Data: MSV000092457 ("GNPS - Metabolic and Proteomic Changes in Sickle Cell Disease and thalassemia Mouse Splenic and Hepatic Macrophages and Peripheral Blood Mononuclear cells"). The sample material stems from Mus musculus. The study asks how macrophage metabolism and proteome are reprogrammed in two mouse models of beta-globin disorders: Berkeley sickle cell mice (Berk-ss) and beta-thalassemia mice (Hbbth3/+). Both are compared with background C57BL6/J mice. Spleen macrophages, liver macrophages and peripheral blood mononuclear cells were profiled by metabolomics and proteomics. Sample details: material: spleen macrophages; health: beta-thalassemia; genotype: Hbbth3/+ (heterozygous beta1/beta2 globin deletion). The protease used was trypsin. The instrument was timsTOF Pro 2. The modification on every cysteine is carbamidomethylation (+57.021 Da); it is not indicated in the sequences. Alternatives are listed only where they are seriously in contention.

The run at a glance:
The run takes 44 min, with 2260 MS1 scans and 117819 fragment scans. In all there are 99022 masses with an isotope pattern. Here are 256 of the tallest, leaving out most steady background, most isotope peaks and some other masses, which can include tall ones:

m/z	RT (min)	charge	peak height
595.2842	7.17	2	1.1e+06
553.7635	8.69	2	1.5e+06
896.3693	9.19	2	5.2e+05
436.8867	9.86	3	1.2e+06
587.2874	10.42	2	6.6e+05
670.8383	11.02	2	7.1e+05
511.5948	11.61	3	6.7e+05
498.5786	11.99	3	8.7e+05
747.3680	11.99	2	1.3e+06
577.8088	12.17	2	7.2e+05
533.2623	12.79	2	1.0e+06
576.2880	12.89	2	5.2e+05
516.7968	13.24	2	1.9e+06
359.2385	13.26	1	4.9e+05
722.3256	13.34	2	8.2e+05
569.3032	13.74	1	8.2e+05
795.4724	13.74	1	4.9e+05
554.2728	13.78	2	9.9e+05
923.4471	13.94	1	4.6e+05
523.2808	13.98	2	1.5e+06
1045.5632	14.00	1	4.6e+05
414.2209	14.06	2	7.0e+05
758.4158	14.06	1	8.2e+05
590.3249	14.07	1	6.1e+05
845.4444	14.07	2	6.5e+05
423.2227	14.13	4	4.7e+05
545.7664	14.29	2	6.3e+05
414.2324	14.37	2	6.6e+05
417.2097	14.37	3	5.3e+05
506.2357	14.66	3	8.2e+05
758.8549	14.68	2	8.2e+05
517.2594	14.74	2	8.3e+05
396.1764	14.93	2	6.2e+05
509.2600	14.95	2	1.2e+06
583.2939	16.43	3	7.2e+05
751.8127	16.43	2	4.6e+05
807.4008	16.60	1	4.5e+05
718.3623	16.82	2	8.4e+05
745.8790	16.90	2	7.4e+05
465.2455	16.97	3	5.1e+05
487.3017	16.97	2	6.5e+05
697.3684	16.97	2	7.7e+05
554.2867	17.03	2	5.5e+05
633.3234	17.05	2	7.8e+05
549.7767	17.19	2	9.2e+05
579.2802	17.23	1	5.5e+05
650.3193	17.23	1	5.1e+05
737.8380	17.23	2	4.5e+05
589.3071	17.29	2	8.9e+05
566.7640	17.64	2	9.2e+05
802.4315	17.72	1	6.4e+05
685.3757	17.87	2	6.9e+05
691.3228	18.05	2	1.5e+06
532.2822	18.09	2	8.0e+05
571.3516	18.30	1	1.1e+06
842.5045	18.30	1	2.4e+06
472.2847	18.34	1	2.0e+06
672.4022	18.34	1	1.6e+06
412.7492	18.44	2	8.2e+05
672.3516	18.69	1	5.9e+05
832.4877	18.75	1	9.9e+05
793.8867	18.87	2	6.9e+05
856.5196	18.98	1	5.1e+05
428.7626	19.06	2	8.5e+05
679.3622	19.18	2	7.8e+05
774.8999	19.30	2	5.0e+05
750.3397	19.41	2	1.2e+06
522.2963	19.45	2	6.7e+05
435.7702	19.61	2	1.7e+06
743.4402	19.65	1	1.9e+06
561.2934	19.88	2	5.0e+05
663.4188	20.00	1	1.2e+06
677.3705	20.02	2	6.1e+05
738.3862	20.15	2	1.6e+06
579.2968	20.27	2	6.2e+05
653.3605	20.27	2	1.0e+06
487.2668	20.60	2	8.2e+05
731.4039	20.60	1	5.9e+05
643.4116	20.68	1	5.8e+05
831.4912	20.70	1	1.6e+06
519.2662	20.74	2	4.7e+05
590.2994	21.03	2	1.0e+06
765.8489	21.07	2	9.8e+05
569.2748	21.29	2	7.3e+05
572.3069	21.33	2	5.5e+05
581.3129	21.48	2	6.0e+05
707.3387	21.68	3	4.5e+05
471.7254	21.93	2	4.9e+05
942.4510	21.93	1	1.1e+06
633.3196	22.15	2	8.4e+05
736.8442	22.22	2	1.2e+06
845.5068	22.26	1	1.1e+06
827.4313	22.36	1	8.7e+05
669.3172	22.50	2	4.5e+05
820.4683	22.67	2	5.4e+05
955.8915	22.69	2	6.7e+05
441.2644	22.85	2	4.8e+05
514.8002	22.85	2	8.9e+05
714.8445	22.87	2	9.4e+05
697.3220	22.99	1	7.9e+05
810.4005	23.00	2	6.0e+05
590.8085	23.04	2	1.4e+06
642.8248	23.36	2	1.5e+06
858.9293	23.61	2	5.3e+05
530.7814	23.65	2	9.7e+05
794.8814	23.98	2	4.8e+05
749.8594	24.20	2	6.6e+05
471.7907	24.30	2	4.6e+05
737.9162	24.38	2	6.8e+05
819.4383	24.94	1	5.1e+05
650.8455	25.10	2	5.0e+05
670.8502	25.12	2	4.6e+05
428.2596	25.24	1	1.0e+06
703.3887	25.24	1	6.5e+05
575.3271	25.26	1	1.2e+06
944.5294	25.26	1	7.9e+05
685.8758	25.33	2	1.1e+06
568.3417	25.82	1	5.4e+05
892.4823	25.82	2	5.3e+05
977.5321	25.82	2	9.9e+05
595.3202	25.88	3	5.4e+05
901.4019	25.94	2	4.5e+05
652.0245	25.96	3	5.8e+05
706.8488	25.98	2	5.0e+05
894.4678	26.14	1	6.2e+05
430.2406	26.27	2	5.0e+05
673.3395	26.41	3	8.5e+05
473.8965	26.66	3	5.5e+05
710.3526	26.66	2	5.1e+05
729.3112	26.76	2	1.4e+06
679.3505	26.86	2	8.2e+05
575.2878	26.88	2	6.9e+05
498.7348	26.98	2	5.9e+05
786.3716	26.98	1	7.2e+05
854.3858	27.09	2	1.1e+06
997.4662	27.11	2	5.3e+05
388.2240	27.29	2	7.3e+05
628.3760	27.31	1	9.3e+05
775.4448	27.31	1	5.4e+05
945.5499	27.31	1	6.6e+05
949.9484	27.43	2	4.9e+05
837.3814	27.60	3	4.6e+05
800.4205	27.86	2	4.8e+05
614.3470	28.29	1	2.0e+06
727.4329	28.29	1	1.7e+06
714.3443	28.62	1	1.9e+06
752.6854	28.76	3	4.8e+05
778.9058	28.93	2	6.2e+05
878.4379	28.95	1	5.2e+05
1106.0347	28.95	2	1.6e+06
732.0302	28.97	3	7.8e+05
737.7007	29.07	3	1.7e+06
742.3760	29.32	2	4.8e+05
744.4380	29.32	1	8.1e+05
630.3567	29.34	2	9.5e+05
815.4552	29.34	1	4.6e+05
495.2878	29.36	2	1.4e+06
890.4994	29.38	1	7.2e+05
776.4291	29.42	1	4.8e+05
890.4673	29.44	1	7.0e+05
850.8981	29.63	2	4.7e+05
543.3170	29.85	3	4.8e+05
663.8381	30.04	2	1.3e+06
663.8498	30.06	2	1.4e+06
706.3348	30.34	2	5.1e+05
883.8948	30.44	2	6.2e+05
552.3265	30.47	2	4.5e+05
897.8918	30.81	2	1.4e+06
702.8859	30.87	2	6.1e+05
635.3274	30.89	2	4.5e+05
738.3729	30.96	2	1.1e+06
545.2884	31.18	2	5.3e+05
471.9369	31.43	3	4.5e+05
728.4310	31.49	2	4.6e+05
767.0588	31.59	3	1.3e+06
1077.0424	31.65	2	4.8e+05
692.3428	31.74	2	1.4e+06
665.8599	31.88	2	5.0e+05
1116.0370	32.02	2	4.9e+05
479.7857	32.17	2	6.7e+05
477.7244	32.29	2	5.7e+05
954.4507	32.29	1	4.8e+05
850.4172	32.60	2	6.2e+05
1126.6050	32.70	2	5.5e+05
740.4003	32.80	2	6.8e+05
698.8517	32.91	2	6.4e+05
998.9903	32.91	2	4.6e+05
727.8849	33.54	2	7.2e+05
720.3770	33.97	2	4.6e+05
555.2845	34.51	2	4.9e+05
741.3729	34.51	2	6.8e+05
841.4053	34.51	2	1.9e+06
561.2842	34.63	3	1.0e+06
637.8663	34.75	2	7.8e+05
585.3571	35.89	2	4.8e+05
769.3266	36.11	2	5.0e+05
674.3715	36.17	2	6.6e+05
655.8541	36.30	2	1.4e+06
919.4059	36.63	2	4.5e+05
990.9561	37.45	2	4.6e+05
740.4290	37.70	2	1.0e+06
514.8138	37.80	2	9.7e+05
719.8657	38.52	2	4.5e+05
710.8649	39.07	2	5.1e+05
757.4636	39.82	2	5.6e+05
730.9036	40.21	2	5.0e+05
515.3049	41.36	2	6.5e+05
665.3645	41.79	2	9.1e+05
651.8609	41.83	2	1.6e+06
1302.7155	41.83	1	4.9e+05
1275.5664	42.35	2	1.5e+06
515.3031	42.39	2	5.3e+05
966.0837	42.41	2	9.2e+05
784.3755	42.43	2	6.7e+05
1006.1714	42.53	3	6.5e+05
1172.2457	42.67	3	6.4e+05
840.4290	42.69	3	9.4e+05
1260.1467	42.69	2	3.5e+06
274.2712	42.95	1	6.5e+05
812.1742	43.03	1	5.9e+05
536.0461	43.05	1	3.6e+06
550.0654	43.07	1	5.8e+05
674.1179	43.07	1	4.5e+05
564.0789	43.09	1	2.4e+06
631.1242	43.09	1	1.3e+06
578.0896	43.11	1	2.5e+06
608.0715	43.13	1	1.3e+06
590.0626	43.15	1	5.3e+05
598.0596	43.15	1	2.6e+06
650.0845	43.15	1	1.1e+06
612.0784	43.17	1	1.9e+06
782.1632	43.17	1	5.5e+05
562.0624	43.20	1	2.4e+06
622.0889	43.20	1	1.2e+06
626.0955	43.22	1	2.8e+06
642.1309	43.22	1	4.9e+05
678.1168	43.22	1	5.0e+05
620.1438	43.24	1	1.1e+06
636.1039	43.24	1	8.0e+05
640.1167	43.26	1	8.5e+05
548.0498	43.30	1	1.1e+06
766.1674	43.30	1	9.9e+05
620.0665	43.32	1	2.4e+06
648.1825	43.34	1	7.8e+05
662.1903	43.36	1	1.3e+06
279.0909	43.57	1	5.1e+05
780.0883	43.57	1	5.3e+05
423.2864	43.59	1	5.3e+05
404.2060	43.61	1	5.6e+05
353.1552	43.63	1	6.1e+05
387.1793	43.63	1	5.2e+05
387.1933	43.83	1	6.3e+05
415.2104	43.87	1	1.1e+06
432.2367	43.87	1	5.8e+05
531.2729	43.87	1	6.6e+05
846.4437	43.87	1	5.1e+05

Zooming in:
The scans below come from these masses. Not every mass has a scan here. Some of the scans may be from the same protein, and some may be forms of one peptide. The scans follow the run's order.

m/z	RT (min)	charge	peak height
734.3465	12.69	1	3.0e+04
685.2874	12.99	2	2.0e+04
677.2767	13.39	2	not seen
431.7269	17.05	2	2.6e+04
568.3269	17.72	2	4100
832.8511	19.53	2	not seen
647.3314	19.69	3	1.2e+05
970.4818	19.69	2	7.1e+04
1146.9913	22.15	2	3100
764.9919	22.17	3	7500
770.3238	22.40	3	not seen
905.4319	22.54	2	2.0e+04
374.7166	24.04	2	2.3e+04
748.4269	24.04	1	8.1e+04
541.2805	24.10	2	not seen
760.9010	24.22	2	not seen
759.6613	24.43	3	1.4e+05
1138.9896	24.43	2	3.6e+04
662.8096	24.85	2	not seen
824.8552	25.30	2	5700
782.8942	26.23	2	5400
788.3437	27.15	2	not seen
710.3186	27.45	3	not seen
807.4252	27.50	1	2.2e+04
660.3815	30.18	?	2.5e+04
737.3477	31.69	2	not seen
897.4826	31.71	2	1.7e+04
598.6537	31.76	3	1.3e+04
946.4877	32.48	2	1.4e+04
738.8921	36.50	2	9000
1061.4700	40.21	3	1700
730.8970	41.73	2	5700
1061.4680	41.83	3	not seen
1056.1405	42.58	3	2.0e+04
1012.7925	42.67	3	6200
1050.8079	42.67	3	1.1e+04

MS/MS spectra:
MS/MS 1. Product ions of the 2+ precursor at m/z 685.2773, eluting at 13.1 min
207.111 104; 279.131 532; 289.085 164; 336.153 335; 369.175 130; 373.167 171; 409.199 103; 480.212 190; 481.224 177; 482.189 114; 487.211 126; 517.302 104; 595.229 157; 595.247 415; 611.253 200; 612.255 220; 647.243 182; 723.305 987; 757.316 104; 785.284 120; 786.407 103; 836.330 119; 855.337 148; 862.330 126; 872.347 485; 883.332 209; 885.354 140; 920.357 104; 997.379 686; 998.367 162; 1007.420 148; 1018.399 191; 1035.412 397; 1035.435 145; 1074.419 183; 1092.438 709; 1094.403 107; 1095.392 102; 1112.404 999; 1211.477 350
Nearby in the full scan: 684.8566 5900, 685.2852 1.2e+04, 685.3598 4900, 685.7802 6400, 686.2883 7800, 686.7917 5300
Rank 1: SAVDNCQDSW[+31.9898]R
How sure: 80%
Runners-up: another sequence or form, probability 20%
Assigned peaks:
y3 480.212
y4 595.247
y5 723.305
y6 883.332
y7 997.379
y8 1112.404
y9 1211.477
b4 373.167
b5 487.211
b6 647.243
y8-H2O 1094.403
y8-NH3 1095.392

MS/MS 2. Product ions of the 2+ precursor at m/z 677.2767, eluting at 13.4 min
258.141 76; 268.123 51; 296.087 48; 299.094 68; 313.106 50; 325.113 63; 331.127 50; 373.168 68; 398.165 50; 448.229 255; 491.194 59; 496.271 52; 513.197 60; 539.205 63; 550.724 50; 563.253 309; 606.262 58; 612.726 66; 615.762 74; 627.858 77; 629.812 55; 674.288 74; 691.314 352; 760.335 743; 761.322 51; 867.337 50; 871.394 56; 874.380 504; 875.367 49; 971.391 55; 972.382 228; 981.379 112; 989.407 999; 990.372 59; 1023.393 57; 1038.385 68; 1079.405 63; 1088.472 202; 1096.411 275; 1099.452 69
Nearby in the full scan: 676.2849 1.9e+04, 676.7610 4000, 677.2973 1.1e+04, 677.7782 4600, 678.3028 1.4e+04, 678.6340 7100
Rank 1: none found

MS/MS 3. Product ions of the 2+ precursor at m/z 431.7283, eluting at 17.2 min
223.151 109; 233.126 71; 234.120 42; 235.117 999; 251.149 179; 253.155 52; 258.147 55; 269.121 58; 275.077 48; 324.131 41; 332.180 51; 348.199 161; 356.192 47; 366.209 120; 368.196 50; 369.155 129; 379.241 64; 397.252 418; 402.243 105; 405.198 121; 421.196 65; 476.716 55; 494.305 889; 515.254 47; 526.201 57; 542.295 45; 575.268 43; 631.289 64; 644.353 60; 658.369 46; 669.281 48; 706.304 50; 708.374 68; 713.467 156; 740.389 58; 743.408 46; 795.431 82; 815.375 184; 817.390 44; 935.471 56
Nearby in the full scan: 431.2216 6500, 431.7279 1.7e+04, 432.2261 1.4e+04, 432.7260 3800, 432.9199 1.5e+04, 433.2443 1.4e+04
Rank 1: not identified

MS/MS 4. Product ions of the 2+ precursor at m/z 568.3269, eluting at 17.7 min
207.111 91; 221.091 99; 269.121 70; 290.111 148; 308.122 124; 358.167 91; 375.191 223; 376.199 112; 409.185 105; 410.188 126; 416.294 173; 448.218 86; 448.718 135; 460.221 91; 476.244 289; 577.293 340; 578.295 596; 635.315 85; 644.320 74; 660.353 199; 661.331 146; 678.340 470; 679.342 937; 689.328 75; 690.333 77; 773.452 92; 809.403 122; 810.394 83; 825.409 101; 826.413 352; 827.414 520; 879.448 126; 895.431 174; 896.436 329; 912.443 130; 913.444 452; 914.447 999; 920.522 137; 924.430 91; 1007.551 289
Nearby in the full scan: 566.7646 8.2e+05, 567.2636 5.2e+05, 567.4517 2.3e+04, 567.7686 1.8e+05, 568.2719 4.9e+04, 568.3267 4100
Rank 1: KSFLEDIRK
How sure: 90%
Runners-up: n/a
Assigned peaks:
y3 416.294
y6 773.452
y7 920.522
y8 1007.551
Probably mixed in: GYSFTTTAER/2 at m/z 566.76, with b2 221.091, b3 308.122, y4 476.244, y5 577.293, y6 678.340, y7 825.409, y8 912.443

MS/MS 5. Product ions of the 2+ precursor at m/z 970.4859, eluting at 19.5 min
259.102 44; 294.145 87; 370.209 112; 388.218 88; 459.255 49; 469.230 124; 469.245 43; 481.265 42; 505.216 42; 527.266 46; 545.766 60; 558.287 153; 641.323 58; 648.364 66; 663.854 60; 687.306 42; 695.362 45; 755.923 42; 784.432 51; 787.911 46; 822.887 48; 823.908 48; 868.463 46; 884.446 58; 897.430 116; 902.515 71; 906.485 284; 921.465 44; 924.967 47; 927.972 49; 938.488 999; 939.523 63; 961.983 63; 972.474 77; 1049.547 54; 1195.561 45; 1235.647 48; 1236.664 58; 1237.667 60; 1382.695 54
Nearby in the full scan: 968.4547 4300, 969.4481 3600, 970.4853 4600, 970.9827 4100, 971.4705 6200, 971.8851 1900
Rank 1: SGTGIAAM[+15.9949]SVM[+31.9898]RPELIMK
How sure: 15%
Runners-up: SGTGIAAMSVM[+31.9898]RPELIM[+15.9949]K, probability 10%; SGTGIAAM[+31.9898]SVMRPELIM[+15.9949]K, probability 10%; another sequence or form, probability 65%
Assigned peaks, taking the likeliest candidate:
y8 1049.547
y10 1235.647
b7 558.287
b17++ 897.430
b8-CH4SO 641.323
b8-H2O 687.306
prec-CH4SO++ 938.488

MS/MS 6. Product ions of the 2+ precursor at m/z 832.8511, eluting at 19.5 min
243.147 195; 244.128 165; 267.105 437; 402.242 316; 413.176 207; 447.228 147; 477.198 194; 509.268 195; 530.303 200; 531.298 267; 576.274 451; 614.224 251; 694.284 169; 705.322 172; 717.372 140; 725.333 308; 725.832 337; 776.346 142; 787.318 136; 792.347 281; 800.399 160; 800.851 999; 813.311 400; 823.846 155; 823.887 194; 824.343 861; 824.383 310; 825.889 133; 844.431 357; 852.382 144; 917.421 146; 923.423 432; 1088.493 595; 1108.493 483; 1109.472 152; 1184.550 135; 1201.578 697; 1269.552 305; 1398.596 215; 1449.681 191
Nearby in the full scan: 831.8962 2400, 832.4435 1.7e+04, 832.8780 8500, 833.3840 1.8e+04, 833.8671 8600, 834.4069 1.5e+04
Rank 1: HEEM[+15.9949]AQAFEEWNK
How sure: 99%
Runners-up: n/a
Assigned peaks:
y3 447.228
y4 576.274
y5 705.322
y6 852.382
y7 923.423
y10 1269.552
y11 1398.596
b2 267.105
b5 614.224
b7 813.311
y2-NH3 244.128
prec-CH4SO++ 800.851
prec-H2O++ 823.846
prec-NH3++ 824.343
int(AFEE) 477.198
Probably mixed in: TITM[+15.9949]LDEQGEQLNR/2 at m/z 832.39, with y3 402.242, y4 530.303, y9 1088.493, y10 1201.578

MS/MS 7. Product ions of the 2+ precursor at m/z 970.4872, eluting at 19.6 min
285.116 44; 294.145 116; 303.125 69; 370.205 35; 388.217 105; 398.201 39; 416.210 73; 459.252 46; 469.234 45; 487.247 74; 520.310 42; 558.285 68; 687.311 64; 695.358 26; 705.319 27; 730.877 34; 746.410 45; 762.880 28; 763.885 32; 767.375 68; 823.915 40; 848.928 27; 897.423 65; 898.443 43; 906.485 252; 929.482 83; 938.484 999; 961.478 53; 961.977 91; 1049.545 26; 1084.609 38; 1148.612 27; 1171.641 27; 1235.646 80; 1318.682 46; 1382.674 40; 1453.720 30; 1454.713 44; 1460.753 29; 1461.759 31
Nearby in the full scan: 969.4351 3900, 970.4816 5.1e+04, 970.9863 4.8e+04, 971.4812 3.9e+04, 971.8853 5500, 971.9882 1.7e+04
Rank 1: SGTGIAAMSVM[+31.9898]RPELIM[+15.9949]K
How sure: 50%
Runners-up: SGTGIAAM[+31.9898]SVMRPELIM[+15.9949]K, probability 40%
Assigned peaks, taking the likeliest candidate:
y2 294.145
y4 520.310
y6 746.410
y11 1382.674
y12 1453.720
y13++ 762.880
y16++ 898.443
b4 303.125
b5 416.210
b6 487.247
b7 558.285
b15++ 767.375
b16++ 823.915
b17++ 897.423
y11-CH4SO 1318.682
y13-CH4SO 1460.753
y13-CH4SO++ 730.877
b4-H2O 285.116
b5-H2O 398.201
b6-H2O 469.234
a5 388.217
a6 459.252
prec-CH4SO++ 938.484
prec-H2O++ 961.478
prec-NH3++ 961.977
y12 M+1 1454.713
y13-CH4SO M+1 1461.759

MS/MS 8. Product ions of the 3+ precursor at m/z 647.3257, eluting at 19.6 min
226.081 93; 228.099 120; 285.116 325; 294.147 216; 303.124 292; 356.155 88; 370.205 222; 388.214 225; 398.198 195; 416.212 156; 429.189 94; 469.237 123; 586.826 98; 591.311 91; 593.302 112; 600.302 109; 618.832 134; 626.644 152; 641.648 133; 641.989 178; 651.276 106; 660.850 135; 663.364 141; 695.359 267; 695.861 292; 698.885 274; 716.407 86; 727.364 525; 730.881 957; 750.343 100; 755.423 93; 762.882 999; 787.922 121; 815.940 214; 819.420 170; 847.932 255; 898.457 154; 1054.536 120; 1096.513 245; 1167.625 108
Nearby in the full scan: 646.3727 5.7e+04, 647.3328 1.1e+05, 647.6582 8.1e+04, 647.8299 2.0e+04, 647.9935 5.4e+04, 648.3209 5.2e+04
Rank 1: SGTGIAAM[+31.9898]SVMRPELIM[+15.9949]K
How sure: 20%
Runners-up: SGTGIAAMSVM[+31.9898]RPELIM[+15.9949]K, probability 15%; another sequence or form, probability 65%
Assigned peaks, taking the likeliest candidate:
y2 294.147
y12++ 727.364
y13++ 762.882
y14++ 819.420
y15++ 847.932
y16++ 898.457
b5 416.212
y12-CH4SO++ 695.359
y13-CH4SO++ 730.881
b3-H2O 228.099
b4-H2O 285.116
b5-H2O 398.198
b6-H2O 469.237
a5 388.214
prec-NH3+++ 641.648
int(PELIM[+15.9949]) 600.302
y12-CH4SO++ M+1 695.861

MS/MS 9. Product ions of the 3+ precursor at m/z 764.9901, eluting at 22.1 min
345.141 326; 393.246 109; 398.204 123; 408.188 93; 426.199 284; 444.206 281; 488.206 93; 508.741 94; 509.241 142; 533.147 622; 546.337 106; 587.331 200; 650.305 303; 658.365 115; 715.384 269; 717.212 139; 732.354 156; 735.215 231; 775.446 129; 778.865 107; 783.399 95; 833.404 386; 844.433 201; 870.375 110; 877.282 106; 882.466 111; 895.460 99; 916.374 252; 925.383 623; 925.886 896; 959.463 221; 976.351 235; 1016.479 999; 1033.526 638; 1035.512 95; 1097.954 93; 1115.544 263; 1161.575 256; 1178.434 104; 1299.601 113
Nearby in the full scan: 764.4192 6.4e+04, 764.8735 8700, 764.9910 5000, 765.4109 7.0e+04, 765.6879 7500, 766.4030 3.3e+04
Rank 1: VGTGEPCCDW[+15.9949]VGDEGAGHFVK
How sure: 85%
Runners-up: another sequence or form, probability 15%
Assigned peaks:
y3 393.246
y5 587.331
y6 658.365
y7 715.384
y8 844.433
y9 959.463
y10 1016.479
y10++ 508.741
y11 1115.544
y16++ 925.383
b5 444.206
b9 976.351
b10 1178.434
y12-H2O 1299.601
y12-H2O++ 650.305
y16-H2O++ 916.374
b5-H2O 426.199
int(GTGE) 345.141
int(PCCD) 533.147
y16++ M+1 925.886

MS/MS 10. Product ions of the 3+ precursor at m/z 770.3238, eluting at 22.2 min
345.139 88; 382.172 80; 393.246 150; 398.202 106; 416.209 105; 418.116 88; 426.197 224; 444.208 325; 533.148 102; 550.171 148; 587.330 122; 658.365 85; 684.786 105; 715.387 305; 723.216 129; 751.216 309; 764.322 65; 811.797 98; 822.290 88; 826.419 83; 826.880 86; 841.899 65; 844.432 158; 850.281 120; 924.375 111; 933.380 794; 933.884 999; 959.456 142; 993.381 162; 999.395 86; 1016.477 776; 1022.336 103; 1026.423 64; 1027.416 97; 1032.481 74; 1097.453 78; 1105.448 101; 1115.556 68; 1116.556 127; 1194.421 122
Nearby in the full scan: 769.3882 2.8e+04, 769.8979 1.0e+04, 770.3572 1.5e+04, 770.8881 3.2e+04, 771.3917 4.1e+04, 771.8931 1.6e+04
Against scan 9, this peptide measures about 16.00 Da heavier. Recurring here: that scan's b5, y3, y5, y6, y7, y8, y9 and y10. Shifted by that mass, divided by the ion's charge: scan 9's b10 to 1194.421, y16++ to 933.380.
Rank 1: VGTGEPCCDW[+31.9898]VGDEGAGHFVK
How sure: 85%
Runners-up: another sequence or form, probability 15%
Assigned peaks:
y3 393.246
y5 587.330
y6 658.365
y7 715.387
y8 844.432
y9 959.456
y10 1016.477
y16++ 933.380
y20++ 1105.448
b5 444.208
b10 1194.421
y8-H2O 826.419
y16-H2O++ 924.375
b5-H2O 426.197
prec-H2O+++ 764.322
int(GTGE) 345.139
int(PCCD) 533.148
int(PCCDW[+31.9898]) 751.216
int(PCCDW[+31.9898]V) 850.281
y16++ M+1 933.884

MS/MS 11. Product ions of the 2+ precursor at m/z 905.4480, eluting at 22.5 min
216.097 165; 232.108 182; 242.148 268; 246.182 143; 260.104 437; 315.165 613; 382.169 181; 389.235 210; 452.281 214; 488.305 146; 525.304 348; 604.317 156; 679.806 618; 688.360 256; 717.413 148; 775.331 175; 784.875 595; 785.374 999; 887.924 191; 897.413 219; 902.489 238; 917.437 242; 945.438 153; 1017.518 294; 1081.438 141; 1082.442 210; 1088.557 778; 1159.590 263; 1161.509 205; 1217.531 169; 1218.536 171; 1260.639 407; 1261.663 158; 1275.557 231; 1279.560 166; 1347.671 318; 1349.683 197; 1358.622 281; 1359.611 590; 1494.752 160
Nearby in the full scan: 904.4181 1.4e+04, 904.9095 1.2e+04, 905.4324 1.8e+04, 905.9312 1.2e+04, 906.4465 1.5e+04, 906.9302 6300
Rank 1: SQVFSTAADGQTQVEIK picked at isotope +1
How sure: 90%
Runners-up: n/a
Assigned peaks:
y3 389.235
y4 488.305
y6 717.413
y8 902.489
y9 1017.518
y10 1088.557
y11 1159.590
y12 1260.639
y13 1347.671
y14 1494.752
b2 216.097
b3 315.165

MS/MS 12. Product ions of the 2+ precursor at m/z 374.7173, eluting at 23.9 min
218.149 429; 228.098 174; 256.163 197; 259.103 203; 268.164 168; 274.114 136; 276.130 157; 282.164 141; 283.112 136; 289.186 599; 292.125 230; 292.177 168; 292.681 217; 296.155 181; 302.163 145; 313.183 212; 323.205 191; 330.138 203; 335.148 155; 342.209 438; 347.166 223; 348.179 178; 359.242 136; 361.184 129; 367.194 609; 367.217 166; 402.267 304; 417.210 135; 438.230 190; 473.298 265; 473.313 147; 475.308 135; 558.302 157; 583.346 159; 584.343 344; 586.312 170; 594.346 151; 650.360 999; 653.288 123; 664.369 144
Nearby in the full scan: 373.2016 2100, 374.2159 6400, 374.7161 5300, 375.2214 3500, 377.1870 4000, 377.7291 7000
Rank 1: FQAIAAK
How sure: 95%
Runners-up: n/a
Assigned peaks:
y2 218.149
y3 289.186
y4 402.267
y5 473.313
b2 276.130
b3 347.166
y6-NH3 584.343
b2-NH3 259.103
b3-NH3 330.138
int(AIA) 256.163
int(QAI) 313.183

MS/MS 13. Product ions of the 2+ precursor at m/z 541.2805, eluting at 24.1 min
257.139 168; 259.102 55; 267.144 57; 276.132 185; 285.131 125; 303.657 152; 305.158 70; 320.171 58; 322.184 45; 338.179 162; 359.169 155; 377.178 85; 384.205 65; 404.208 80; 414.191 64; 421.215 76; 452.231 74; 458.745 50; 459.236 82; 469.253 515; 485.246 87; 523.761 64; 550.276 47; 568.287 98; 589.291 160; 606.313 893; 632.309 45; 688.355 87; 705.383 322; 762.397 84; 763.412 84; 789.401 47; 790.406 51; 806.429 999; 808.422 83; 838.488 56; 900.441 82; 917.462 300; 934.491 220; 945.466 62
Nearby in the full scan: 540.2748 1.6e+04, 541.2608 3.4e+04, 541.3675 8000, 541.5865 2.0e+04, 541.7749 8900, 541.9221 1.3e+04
Rank 1: FQTVHFFR
How sure: 99%
Runners-up: n/a
Assigned peaks:
y2 322.184
y3 469.253
y4 606.313
y4++ 303.657
y5 705.383
y6 806.429
y7 934.491
b2 276.132
b3 377.178
y2-NH3 305.158
y3-NH3 452.231
y4-NH3 589.291
y5-NH3 688.355
y6-NH3 789.401
y7-NH3 917.462
y7-H2O++ 458.745
y7-NH3++ 459.236
b2-NH3 259.102
b3-H2O 359.169
int(HF-CO) 257.139
int(HF) 285.131
int(TVH-H2O) 320.171
int(TVH) 338.179
int(TVHF) 485.246

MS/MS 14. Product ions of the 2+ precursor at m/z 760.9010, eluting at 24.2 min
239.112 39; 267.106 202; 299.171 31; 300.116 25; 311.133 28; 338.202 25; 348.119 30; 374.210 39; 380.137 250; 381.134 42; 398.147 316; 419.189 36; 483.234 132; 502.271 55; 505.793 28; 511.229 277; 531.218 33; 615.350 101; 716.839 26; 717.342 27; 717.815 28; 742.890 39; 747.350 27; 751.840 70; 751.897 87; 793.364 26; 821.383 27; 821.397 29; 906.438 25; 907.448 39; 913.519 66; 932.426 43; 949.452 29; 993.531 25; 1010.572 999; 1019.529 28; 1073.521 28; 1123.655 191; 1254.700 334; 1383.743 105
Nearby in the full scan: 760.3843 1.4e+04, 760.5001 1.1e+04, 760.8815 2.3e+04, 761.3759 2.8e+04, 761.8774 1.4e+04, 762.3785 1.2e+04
Rank 1: HEMLPANLIQAQR
How sure: 99%
Runners-up: n/a
Assigned peaks:
y3 374.210
y4 502.271
y5 615.350
y8 913.519
y9 1010.572
y9++ 505.793
y10 1123.655
y11 1254.700
y12 1383.743
b2 267.106
b3 398.147
b4 511.229
b7 793.364
b8 906.438
b9 1019.529
y9-NH3 993.531
b3-H2O 380.137
a2 239.112
a4 483.234
prec-H2O++ 751.897
int(ANL) 299.171

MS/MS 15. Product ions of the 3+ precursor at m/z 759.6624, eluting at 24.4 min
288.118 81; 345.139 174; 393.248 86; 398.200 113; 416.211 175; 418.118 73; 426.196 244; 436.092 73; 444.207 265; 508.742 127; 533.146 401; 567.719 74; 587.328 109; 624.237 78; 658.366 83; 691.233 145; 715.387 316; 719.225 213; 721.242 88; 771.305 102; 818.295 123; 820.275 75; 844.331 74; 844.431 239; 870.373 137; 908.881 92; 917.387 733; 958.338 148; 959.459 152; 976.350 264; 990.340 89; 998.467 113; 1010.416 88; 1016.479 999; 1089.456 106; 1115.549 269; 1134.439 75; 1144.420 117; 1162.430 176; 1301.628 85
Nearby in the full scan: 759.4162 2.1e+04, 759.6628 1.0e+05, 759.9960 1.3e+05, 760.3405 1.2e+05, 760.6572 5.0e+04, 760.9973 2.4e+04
Relative to scan 9, the neutral mass is about 15.98 Da lighter. Shared peaks include scan 9's y5, y6, y7, y8, y9, y10, y10++ and y11. Moved by the same mass, divided by the ion's charge: that scan's b10 to 1162.430, y16++ to 917.387.
Rank 1: VGTGEPCCDWVGDEGAGHFVK
How sure: 99%
Runners-up: n/a
Assigned peaks:
y3 393.248
y5 587.328
y6 658.366
y7 715.387
y8 844.431
y9 959.459
y10 1016.479
y10++ 508.742
y11 1115.549
y12 1301.628
y16++ 917.387
y18++ 1010.416
y20++ 1089.456
b5 444.207
b9 976.350
b10 1162.430
y10-H2O 998.467
y16-NH3++ 908.881
b5-H2O 426.196
b9-H2O 958.338
b10-H2O 1144.420
a5 416.211
a10 1134.439
int(TGE) 288.118
int(GTGE) 345.139
int(PCC) 418.118
int(CCD) 436.092
int(PCCD) 533.146
int(PCCDW) 719.225
int(PCCDWV) 818.295

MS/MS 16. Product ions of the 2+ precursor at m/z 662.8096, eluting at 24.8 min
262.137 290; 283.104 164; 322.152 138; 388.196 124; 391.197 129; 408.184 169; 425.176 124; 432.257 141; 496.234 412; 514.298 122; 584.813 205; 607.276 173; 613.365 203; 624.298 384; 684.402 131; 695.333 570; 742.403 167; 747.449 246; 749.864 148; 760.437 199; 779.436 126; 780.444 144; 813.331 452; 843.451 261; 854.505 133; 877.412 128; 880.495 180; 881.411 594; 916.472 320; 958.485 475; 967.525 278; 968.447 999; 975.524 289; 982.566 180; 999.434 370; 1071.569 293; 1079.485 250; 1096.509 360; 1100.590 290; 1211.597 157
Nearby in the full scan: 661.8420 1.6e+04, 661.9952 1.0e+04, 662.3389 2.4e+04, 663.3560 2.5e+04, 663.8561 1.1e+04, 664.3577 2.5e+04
Rank 1: EVQSWAQSFDK
How sure: 99%
Runners-up: n/a
Assigned peaks:
y2 262.137
y4 496.234
y5 624.298
y6 695.333
y7 881.411
y8 968.447
y9 1096.509
y3-H2O 391.197
y5-NH3 607.276
y9-NH3 1079.485

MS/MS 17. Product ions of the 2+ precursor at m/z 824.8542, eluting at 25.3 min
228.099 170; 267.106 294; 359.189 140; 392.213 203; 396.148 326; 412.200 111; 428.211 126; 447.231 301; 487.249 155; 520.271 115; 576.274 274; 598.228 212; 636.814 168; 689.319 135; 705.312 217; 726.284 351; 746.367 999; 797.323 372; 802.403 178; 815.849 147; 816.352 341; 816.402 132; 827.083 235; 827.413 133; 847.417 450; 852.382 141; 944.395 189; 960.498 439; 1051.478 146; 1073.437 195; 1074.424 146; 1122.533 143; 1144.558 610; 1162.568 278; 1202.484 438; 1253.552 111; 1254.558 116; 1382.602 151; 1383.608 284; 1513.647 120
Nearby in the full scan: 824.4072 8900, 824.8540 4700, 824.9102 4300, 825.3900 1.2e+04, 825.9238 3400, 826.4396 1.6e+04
Against scan 6, this peptide measures about 15.99 Da lighter. Shared peaks include scan 6's b2, y3, y4, y5 and y6. Shifted by that mass: scan 6's b5 to 598.228, b7 to 797.323, y10 to 1253.552, y11 to 1382.602.
Rank 1: HEEMAQAFEEWNK
How sure: 99%
Runners-up: n/a
Assigned peaks:
y3 447.231
y4 576.274
y5 705.312
y6 852.382
y8 1051.478
y9 1122.533
y10 1253.552
y11 1382.602
b2 267.106
b3 396.148
b5 598.228
b6 726.284
b7 797.323
b8 944.395
b9 1073.437
b10 1202.484
prec-H2O++ 815.849
prec-NH3++ 816.352
y10 M+1 1254.558

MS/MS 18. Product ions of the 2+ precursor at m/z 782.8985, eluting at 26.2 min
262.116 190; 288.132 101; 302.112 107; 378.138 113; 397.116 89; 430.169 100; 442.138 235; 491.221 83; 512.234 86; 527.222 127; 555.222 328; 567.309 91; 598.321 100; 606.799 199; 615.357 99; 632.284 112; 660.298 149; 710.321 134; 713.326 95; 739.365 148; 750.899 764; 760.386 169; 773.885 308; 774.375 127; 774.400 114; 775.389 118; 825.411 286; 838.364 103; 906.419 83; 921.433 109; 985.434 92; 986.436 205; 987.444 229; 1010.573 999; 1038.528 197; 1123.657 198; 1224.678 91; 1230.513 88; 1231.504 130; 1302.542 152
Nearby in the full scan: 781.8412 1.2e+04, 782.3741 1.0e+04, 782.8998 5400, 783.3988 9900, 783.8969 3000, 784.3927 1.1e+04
Rank 1: [+27.9949]-HEM[+15.9949]LPANLIQAQR
How sure: 35%
Runners-up: another sequence or form, probability 65%
Assigned peaks:
y5 615.357
y9 1010.573
y10 1123.657
b3 442.138
b4 555.222
b3-CH4SO 378.138
b4-CH4SO 491.221
prec-CH4SO++ 750.899
prec-H2O++ 773.885

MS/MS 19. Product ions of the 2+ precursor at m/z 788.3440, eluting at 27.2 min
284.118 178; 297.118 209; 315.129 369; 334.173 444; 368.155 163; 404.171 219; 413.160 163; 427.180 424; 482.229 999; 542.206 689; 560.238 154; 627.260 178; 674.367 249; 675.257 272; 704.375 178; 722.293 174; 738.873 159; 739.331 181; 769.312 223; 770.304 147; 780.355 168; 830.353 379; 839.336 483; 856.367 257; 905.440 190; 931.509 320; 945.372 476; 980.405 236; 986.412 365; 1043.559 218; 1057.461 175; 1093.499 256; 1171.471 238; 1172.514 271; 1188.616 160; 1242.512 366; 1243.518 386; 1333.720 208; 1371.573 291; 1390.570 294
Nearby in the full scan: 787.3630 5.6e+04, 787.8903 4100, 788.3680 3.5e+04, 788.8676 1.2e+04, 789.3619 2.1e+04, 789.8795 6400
Rank 1: SSASAPDVDDPEAFPA
How sure: 85%
Runners-up: another sequence or form, probability 15%
Assigned peaks:
y3 334.173
y11 1172.514
b5 404.171
b9 830.353
b10 945.372
b12 1171.471
b13 1242.512
y10-H2O 1057.461
b4-H2O 315.129
b14-H2O 1371.573
int(PDVD) 427.180
int(PDVDD) 542.206
b13 M+1 1243.518

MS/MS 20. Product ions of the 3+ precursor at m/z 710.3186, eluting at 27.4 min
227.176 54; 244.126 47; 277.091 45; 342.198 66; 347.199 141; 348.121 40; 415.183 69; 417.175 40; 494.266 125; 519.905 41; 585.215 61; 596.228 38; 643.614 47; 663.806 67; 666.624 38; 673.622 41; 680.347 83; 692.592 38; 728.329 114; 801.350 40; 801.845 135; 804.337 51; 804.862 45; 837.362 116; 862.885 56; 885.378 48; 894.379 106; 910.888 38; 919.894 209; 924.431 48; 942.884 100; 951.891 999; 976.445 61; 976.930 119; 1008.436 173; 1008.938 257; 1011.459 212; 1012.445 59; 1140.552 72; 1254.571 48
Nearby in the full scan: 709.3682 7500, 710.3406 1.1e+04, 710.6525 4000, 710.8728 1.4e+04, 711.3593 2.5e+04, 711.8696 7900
Rank 1: LLDDAM[+15.9949]EADKSDEWFATR
How sure: 99%
Runners-up: n/a
Assigned peaks:
y3 347.199
y4 494.266
y5 680.347
y7 924.431
y8 1011.459
y10 1254.571
y13++ 801.350
y15++ 894.379
y16++ 951.891
y17++ 1008.436
b2 227.176
b3 342.198
b7 804.337
y15-H2O++ 885.378
y16-CH4SO++ 919.894
y16-H2O++ 942.884
int(DK) 244.126
int(AM[+15.9949]E) 348.121
int(LDDA) 415.183
y17++ M+1 1008.938

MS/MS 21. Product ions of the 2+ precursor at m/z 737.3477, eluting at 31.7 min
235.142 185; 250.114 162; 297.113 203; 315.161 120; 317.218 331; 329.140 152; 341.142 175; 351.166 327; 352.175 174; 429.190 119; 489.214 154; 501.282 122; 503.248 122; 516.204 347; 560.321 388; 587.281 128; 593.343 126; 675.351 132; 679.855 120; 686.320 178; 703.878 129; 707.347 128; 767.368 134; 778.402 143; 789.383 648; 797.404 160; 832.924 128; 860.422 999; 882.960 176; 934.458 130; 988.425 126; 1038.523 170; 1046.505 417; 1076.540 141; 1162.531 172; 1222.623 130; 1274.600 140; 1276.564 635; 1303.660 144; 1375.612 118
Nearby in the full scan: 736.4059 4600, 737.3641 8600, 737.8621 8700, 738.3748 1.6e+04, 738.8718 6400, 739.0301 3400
Rank 1: unidentified

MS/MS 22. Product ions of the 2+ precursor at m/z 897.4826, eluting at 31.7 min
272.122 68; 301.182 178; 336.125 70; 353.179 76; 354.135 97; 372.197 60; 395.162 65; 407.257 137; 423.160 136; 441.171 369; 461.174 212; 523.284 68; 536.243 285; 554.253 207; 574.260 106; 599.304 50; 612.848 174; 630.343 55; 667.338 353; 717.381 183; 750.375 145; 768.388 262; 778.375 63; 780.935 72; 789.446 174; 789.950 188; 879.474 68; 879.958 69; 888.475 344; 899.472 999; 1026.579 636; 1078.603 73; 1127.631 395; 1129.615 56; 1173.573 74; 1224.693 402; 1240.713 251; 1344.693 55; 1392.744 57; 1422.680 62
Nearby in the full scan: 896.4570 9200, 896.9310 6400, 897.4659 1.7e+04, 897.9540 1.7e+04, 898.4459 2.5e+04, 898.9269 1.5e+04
Rank 1: ESHSILTPLVSLDTPGK
How sure: 99%
Runners-up: n/a
Assigned peaks:
y3 301.182
y6 630.343
y7 717.381
y10 1026.579
y11 1127.631
y12 1240.713
y15++ 789.446
b3 354.135
b4 441.171
b5 554.253
b6 667.338
b7 768.388
b13 1392.744
y15-NH3++ 780.935
b3-H2O 336.125
b4-H2O 423.160
b5-H2O 536.243
b7-H2O 750.375
prec-H2O++ 888.475
y15++ M+1 789.950

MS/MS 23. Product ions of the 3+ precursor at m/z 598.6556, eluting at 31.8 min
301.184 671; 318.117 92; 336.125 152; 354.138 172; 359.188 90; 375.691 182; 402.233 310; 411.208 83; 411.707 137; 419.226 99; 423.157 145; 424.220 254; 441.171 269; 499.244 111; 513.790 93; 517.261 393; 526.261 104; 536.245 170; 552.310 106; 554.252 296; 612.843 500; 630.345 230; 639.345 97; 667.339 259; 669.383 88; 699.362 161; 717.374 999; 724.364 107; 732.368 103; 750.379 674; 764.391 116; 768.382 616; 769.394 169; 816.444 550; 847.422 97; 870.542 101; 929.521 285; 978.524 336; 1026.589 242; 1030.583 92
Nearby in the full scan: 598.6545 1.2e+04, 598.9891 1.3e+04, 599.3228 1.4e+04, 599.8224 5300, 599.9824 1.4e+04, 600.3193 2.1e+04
The same neutral mass as scan 22, at another charge and at about the same time. Recurring here: scan 22's b4, b5, b6, b7, y3, y6, y7 and y10.
Rank 1: ESHSILTPLVSLDTPGK
How sure: 99%
Runners-up: n/a
Assigned peaks:
y3 301.184
y4 402.233
y5 517.261
y6 630.345
y7 717.374
y7++ 359.188
y8 816.444
y9 929.521
y10 1026.589
y10++ 513.790
b3 354.138
b4 441.171
b5 554.252
b6 667.339
b7 768.382
b9 978.524
b12++ 639.345
y5-H2O 499.244
y7-H2O 699.362
b3-H2O 336.125
b4-H2O 423.157
b5-H2O 536.245
b7-H2O 750.379
b7-H2O++ 375.691
b8-H2O 847.422
b8-H2O++ 424.220
a5 526.261

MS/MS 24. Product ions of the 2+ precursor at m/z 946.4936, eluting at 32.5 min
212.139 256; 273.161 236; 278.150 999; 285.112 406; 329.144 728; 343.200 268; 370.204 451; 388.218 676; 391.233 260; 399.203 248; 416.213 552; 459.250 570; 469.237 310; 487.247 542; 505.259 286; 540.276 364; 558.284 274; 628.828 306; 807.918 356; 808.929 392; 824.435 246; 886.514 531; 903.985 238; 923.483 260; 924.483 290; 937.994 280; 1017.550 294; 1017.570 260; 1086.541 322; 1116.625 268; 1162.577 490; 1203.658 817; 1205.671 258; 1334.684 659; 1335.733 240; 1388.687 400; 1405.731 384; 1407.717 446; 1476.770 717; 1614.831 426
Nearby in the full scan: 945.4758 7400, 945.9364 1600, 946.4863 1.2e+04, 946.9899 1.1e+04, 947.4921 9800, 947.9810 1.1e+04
Rank 1: SGTGIAAMSVMRPELIMK
How sure: 99%
Runners-up: n/a
Assigned peaks:
y2 278.150
y3 391.233
y7 886.514
y8 1017.550
y9 1116.625
y10 1203.658
y11 1334.684
y12 1405.731
y13 1476.770
b5 416.213
b6 487.247
b7 558.284
b12 1162.577
b14 1388.687
b16 1614.831
b16++ 807.918
b6-H2O 469.237
b7-H2O 540.276
a5 388.218
prec-NH3++ 937.994

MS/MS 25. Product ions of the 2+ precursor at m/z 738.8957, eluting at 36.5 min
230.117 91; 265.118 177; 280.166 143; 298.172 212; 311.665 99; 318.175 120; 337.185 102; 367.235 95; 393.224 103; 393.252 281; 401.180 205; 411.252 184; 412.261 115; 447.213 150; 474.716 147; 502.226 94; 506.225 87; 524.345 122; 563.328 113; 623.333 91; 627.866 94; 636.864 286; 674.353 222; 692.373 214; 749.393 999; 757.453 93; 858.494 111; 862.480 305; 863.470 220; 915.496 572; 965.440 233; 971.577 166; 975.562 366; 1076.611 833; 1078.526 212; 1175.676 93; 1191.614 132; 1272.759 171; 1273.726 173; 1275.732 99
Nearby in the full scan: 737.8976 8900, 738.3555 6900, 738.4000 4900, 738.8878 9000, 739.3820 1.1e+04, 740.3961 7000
Rank 1: GM[+15.9949]PVTLIGEAVFAR
How sure: 98%
Runners-up: n/a
Assigned peaks:
y3 393.224
y5 563.328
y6 692.373
y7 749.393
y8 862.480
y9 975.562
y10 1076.611
y11 1175.676
y12++ 636.864
b4 401.180
b5 502.226
y6-H2O 674.353
y12-H2O++ 627.866
b4-CH4SO 337.185
int(PVTLI) 524.345

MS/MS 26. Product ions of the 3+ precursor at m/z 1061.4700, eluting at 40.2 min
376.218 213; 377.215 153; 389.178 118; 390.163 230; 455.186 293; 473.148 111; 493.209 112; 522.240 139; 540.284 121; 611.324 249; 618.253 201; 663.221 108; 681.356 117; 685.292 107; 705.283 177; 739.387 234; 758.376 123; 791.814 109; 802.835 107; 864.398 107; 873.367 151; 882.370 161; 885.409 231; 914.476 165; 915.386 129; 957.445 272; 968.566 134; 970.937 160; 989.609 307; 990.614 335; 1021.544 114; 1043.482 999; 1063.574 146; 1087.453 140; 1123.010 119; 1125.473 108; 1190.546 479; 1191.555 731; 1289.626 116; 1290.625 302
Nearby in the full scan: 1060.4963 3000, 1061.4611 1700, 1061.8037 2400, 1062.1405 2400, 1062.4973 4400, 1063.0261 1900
Rank 1: NNPEYSSFFGVM[+15.9949]GASSAMVFSAM[+15.9949]GAAYGTAK
How sure: 70%
Runners-up: NNPEYSSFFGVMGASSAM[+15.9949]VFSAM[+15.9949]GAAYGTAK, probability 20%
Assigned peaks, taking the likeliest candidate:
y4 376.218
y7 681.356
y9 885.409
y11 1043.482
y11++ 522.240
y12 1190.546
y13 1289.626
y20++ 970.937
b4 455.186
b5 618.253
b6 705.283
b10-H2O 1125.473
int(PEY) 390.163

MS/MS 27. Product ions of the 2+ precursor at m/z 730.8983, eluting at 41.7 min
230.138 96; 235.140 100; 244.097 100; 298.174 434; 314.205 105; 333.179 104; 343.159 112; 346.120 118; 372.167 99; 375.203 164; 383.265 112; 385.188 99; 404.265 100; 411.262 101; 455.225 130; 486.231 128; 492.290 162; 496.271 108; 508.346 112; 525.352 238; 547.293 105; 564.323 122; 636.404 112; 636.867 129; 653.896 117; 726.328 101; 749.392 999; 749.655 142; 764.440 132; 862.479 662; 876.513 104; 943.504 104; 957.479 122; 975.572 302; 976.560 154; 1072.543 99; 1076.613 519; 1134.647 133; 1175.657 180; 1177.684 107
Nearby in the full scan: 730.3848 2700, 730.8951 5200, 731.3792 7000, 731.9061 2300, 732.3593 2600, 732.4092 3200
Relative to scan 25, this peptide measures about 15.99 Da lighter. Shared peaks include that scan's y7, y8, y9, y10, y11 and y12++. Shifted by that mass: that scan's b4 to 385.188, b5 to 486.231.
Rank 1: GMPVTLIGEAVFAR
How sure: 99%
Runners-up: n/a
Assigned peaks:
y4 492.290
y7 749.392
y7++ 375.203
y8 862.479
y9 975.572
y10 1076.613
y11 1175.657
y12++ 636.867
b4 385.188
b5 486.231
int(PVT) 298.174
int(VTL) 314.205

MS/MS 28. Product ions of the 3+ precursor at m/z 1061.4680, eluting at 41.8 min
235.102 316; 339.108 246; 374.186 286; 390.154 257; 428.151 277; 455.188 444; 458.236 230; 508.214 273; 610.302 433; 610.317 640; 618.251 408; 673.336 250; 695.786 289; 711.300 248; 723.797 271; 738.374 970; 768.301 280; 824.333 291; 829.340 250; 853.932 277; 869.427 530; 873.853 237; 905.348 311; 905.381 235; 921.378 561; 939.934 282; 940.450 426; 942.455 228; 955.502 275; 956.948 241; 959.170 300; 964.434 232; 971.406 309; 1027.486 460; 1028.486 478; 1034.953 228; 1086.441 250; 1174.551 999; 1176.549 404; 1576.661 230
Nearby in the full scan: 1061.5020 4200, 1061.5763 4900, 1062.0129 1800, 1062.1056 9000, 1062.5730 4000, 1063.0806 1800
Rank 1: NNPEYSSFFGVM[+15.9949]GASSAM[+15.9949]VFSAMGAAYGTAK
How sure: 90%
Runners-up: n/a
Assigned peaks:
y6 610.317
y8 738.374
y9 869.427
y10 940.450
y11 1027.486
y12 1174.551
b4 455.188
b5 618.251
b9 1086.441
b8-H2O 921.378
int(PEYSSF) 711.300
y11 M+1 1028.486

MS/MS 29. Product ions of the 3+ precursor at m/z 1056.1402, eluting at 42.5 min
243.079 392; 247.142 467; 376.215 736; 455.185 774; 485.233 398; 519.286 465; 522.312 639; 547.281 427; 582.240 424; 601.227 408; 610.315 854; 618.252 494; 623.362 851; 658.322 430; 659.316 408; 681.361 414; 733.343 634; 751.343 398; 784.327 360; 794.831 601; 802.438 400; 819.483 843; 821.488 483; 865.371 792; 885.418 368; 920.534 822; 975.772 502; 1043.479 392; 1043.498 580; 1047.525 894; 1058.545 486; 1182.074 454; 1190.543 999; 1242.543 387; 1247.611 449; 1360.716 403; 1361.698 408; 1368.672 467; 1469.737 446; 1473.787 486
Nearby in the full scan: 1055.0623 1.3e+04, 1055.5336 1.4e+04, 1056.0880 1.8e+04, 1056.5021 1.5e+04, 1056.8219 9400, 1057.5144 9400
Against scan 28, this peptide measures about 15.98 Da lighter. Shared peaks include that scan's b4, b5 and y6.
Rank 1: NNPEYSSFFGVMGASSAMVFSAM[+15.9949]GAAYGTAK
How sure: 90%
Runners-up: n/a
Assigned peaks:
y4 376.215
y6 610.315
y7 681.361
y9 885.418
y11 1043.479
y12 1190.543
b4 455.185
b5 618.252
b11 1242.543
b5-NH3 601.227

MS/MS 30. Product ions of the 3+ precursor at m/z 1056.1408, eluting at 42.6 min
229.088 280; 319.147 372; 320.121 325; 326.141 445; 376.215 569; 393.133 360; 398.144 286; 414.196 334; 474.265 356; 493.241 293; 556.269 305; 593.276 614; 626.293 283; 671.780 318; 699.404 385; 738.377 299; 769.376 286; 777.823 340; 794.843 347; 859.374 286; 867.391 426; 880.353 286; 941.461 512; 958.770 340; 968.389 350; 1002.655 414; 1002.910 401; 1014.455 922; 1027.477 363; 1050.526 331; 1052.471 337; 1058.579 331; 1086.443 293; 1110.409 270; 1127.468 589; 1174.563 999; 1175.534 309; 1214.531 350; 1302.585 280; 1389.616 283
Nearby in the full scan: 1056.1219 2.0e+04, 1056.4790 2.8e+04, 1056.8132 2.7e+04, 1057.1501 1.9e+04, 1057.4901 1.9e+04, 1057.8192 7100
Rank 1: NNPEYSSFFGVMGASSAM[+15.9949]VFSAMGAAYGTAK
How sure: 35%
Runners-up: NNPEYSSFFGVM[+15.9949]GASSAMVFSAMGAAYGTAK, probability 25%; another sequence or form, probability 40%
Assigned peaks, taking the likeliest candidate:
y4 376.215
y8 738.377
y11 1027.477
y12 1174.563
b2 229.088
b3 326.141
b9 1086.443
y6-NH3 593.276

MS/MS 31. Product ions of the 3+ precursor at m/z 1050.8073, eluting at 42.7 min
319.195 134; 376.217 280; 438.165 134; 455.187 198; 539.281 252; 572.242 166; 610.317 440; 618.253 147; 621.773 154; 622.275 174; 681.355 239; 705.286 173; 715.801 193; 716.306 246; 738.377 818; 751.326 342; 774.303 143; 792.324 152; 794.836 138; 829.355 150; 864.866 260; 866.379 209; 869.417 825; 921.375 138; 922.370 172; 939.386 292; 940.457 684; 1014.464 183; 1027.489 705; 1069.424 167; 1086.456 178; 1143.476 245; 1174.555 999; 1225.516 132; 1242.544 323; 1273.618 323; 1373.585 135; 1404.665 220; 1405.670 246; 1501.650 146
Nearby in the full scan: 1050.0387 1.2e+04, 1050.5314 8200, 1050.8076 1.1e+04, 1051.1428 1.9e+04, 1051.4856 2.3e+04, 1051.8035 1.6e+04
Against scan 29, the neutral mass is about 16.00 Da lighter. Shared peaks include that scan's b4, b5, b11, y4, y6 and y7. Shifted by that mass: scan 29's y9 to 869.417, y11 to 1027.489, y12 to 1174.555.
Rank 1: NNPEYSSFFGVMGASSAMVFSAMGAAYGTAK
How sure: 99%
Runners-up: n/a
Assigned peaks:
y3 319.195
y4 376.217
y5 539.281
y6 610.317
y7 681.355
y8 738.377
y9 869.417
y10 940.457
y11 1027.489
y12 1174.555
y13 1273.618
y14 1404.665
b4 455.187
b5 618.253
b6 705.286
b7 792.324
b8 939.386
b9 1086.456
b10 1143.476
b11 1242.544
b12 1373.585
b14 1501.650
b4-NH3 438.165
b7-H2O 774.303
b8-H2O 921.375
b8-NH3 922.370
b9-NH3 1069.424
b11-NH3 1225.516
y14 M+1 1405.670

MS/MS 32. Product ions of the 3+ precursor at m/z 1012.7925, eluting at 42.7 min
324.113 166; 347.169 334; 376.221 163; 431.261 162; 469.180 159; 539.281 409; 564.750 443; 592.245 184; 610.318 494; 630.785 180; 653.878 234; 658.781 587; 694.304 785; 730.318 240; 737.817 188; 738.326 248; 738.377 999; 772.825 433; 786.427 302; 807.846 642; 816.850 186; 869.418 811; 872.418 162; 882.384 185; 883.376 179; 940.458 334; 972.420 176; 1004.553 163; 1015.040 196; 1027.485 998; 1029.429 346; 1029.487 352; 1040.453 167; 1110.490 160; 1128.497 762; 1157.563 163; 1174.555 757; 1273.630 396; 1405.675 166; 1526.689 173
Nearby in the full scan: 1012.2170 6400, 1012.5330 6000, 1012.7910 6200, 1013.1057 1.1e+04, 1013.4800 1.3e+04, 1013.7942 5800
Against scan 31, the neutral mass is about 114.04 Da lighter. The peaks in common include scan 31's y5, y6, y8, y9, y10, y11, y12 and y13. Shifted by that mass: scan 31's b10 to 1029.429 (b9 here), b11 to 1128.497 (b10 here).
Rank 1: NPEYSSFFGVMGASSAMVFSAMGAAYGTAK
How sure: 90%
Runners-up: n/a
Assigned peaks:
y4 376.221
y5 539.281
y6 610.318
y8 738.377
y9 869.418
y10 940.458
y11 1027.485
y12 1174.555
y13 1273.630
b9 1029.429
b10 1128.497
b10-H2O 1110.490

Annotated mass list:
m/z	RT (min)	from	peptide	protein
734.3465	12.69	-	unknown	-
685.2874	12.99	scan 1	SAVDNCQDSW[+31.9898]R (uncertain)	Pgd, if the peptide is right
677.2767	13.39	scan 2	unknown	-
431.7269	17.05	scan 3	unknown	-
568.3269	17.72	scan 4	KSFLEDIRK	Pgd
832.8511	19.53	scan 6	HEEM[+15.9949]AQAFEEWNK	Pgd
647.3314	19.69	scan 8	SGTGIAAM[+31.9898]SVMRPELIM[+15.9949]K (only a guess)	Atp6v0c, if the peptide is right
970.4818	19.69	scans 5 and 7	SGTGIAAMSVM[+31.9898]RPELIM[+15.9949]K (site uncertain)	Atp6v0c
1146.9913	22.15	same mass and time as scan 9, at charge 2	VGTGEPCCDW[+15.9949]VGDEGAGHFVK	Pgd
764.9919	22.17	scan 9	VGTGEPCCDW[+15.9949]VGDEGAGHFVK	Pgd
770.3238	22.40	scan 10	VGTGEPCCDW[+31.9898]VGDEGAGHFVK	Pgd
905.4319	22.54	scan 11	SQVFSTAADGQTQVEIK picked at isotope +1	Hspa9
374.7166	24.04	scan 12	FQAIAAK	Pgd
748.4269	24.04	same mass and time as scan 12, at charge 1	FQAIAAK	Pgd
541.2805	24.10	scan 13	FQTVHFFR	Glod4
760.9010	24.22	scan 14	HEMLPANLIQAQR	Pgd
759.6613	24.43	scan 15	VGTGEPCCDWVGDEGAGHFVK	Pgd
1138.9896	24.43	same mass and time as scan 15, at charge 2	VGTGEPCCDWVGDEGAGHFVK	Pgd
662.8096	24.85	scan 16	EVQSWAQSFDK	Rgs19
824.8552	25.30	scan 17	HEEMAQAFEEWNK	Pgd
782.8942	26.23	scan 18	[+27.9949]-HEM[+15.9949]LPANLIQAQR (only a guess)	Pgd, if the peptide is right
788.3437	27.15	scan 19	SSASAPDVDDPEAFPA	Serbp1
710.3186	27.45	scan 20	LLDDAM[+15.9949]EADKSDEWFATR	Glod4
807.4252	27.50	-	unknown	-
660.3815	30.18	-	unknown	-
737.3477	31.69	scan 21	unknown	-
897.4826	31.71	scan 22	ESHSILTPLVSLDTPGK	Glod4
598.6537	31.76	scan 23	ESHSILTPLVSLDTPGK	Glod4
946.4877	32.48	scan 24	SGTGIAAMSVMRPELIMK	Atp6v0c
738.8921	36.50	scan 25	GM[+15.9949]PVTLIGEAVFAR	Pgd
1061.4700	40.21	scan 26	NNPEYSSFFGVM[+15.9949]GASSAMVFSAM[+15.9949]GAAYGTAK (site uncertain)	Atp6v0c
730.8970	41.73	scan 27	GMPVTLIGEAVFAR	Pgd
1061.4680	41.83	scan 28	NNPEYSSFFGVM[+15.9949]GASSAM[+15.9949]VFSAMGAAYGTAK	Atp6v0c
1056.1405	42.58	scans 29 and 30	NNPEYSSFFGVMGASSAMVFSAM[+15.9949]GAAYGTAK	Atp6v0c
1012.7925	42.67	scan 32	NPEYSSFFGVMGASSAMVFSAMGAAYGTAK	Atp6v0c
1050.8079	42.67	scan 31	NNPEYSSFFGVMGASSAMVFSAMGAAYGTAK	Atp6v0c

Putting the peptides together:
- Scans 4, 6, 9, 10, 12, 14, 15, 17, 25 and 27: 6 peptides of 6-phosphogluconate dehydrogenase, decarboxylating (Pgd, Q9DCD0). These scans cover residues 157-184, 213-225, 275-288, 317-325 and 435-447 of its 483 residues. Scans 1 and 18 may belong here too.
- Scans 7, 24, 26, 28, 29, 31 and 32: 3 peptides of V-type proton ATPase 16 kDa proteolipid subunit c (Atp6v0c, P63082). These scans cover residues 6-54 of its 155 residues. Scans 5, 8 and 30 may belong here too.
- Scans 13, 20, 22 and 23: 3 peptides of Glyoxalase domain-containing protein 4 (Glod4, Q9CPV4). These scans cover residues 17-24, 221-237 and 274-291 of its 298 residues.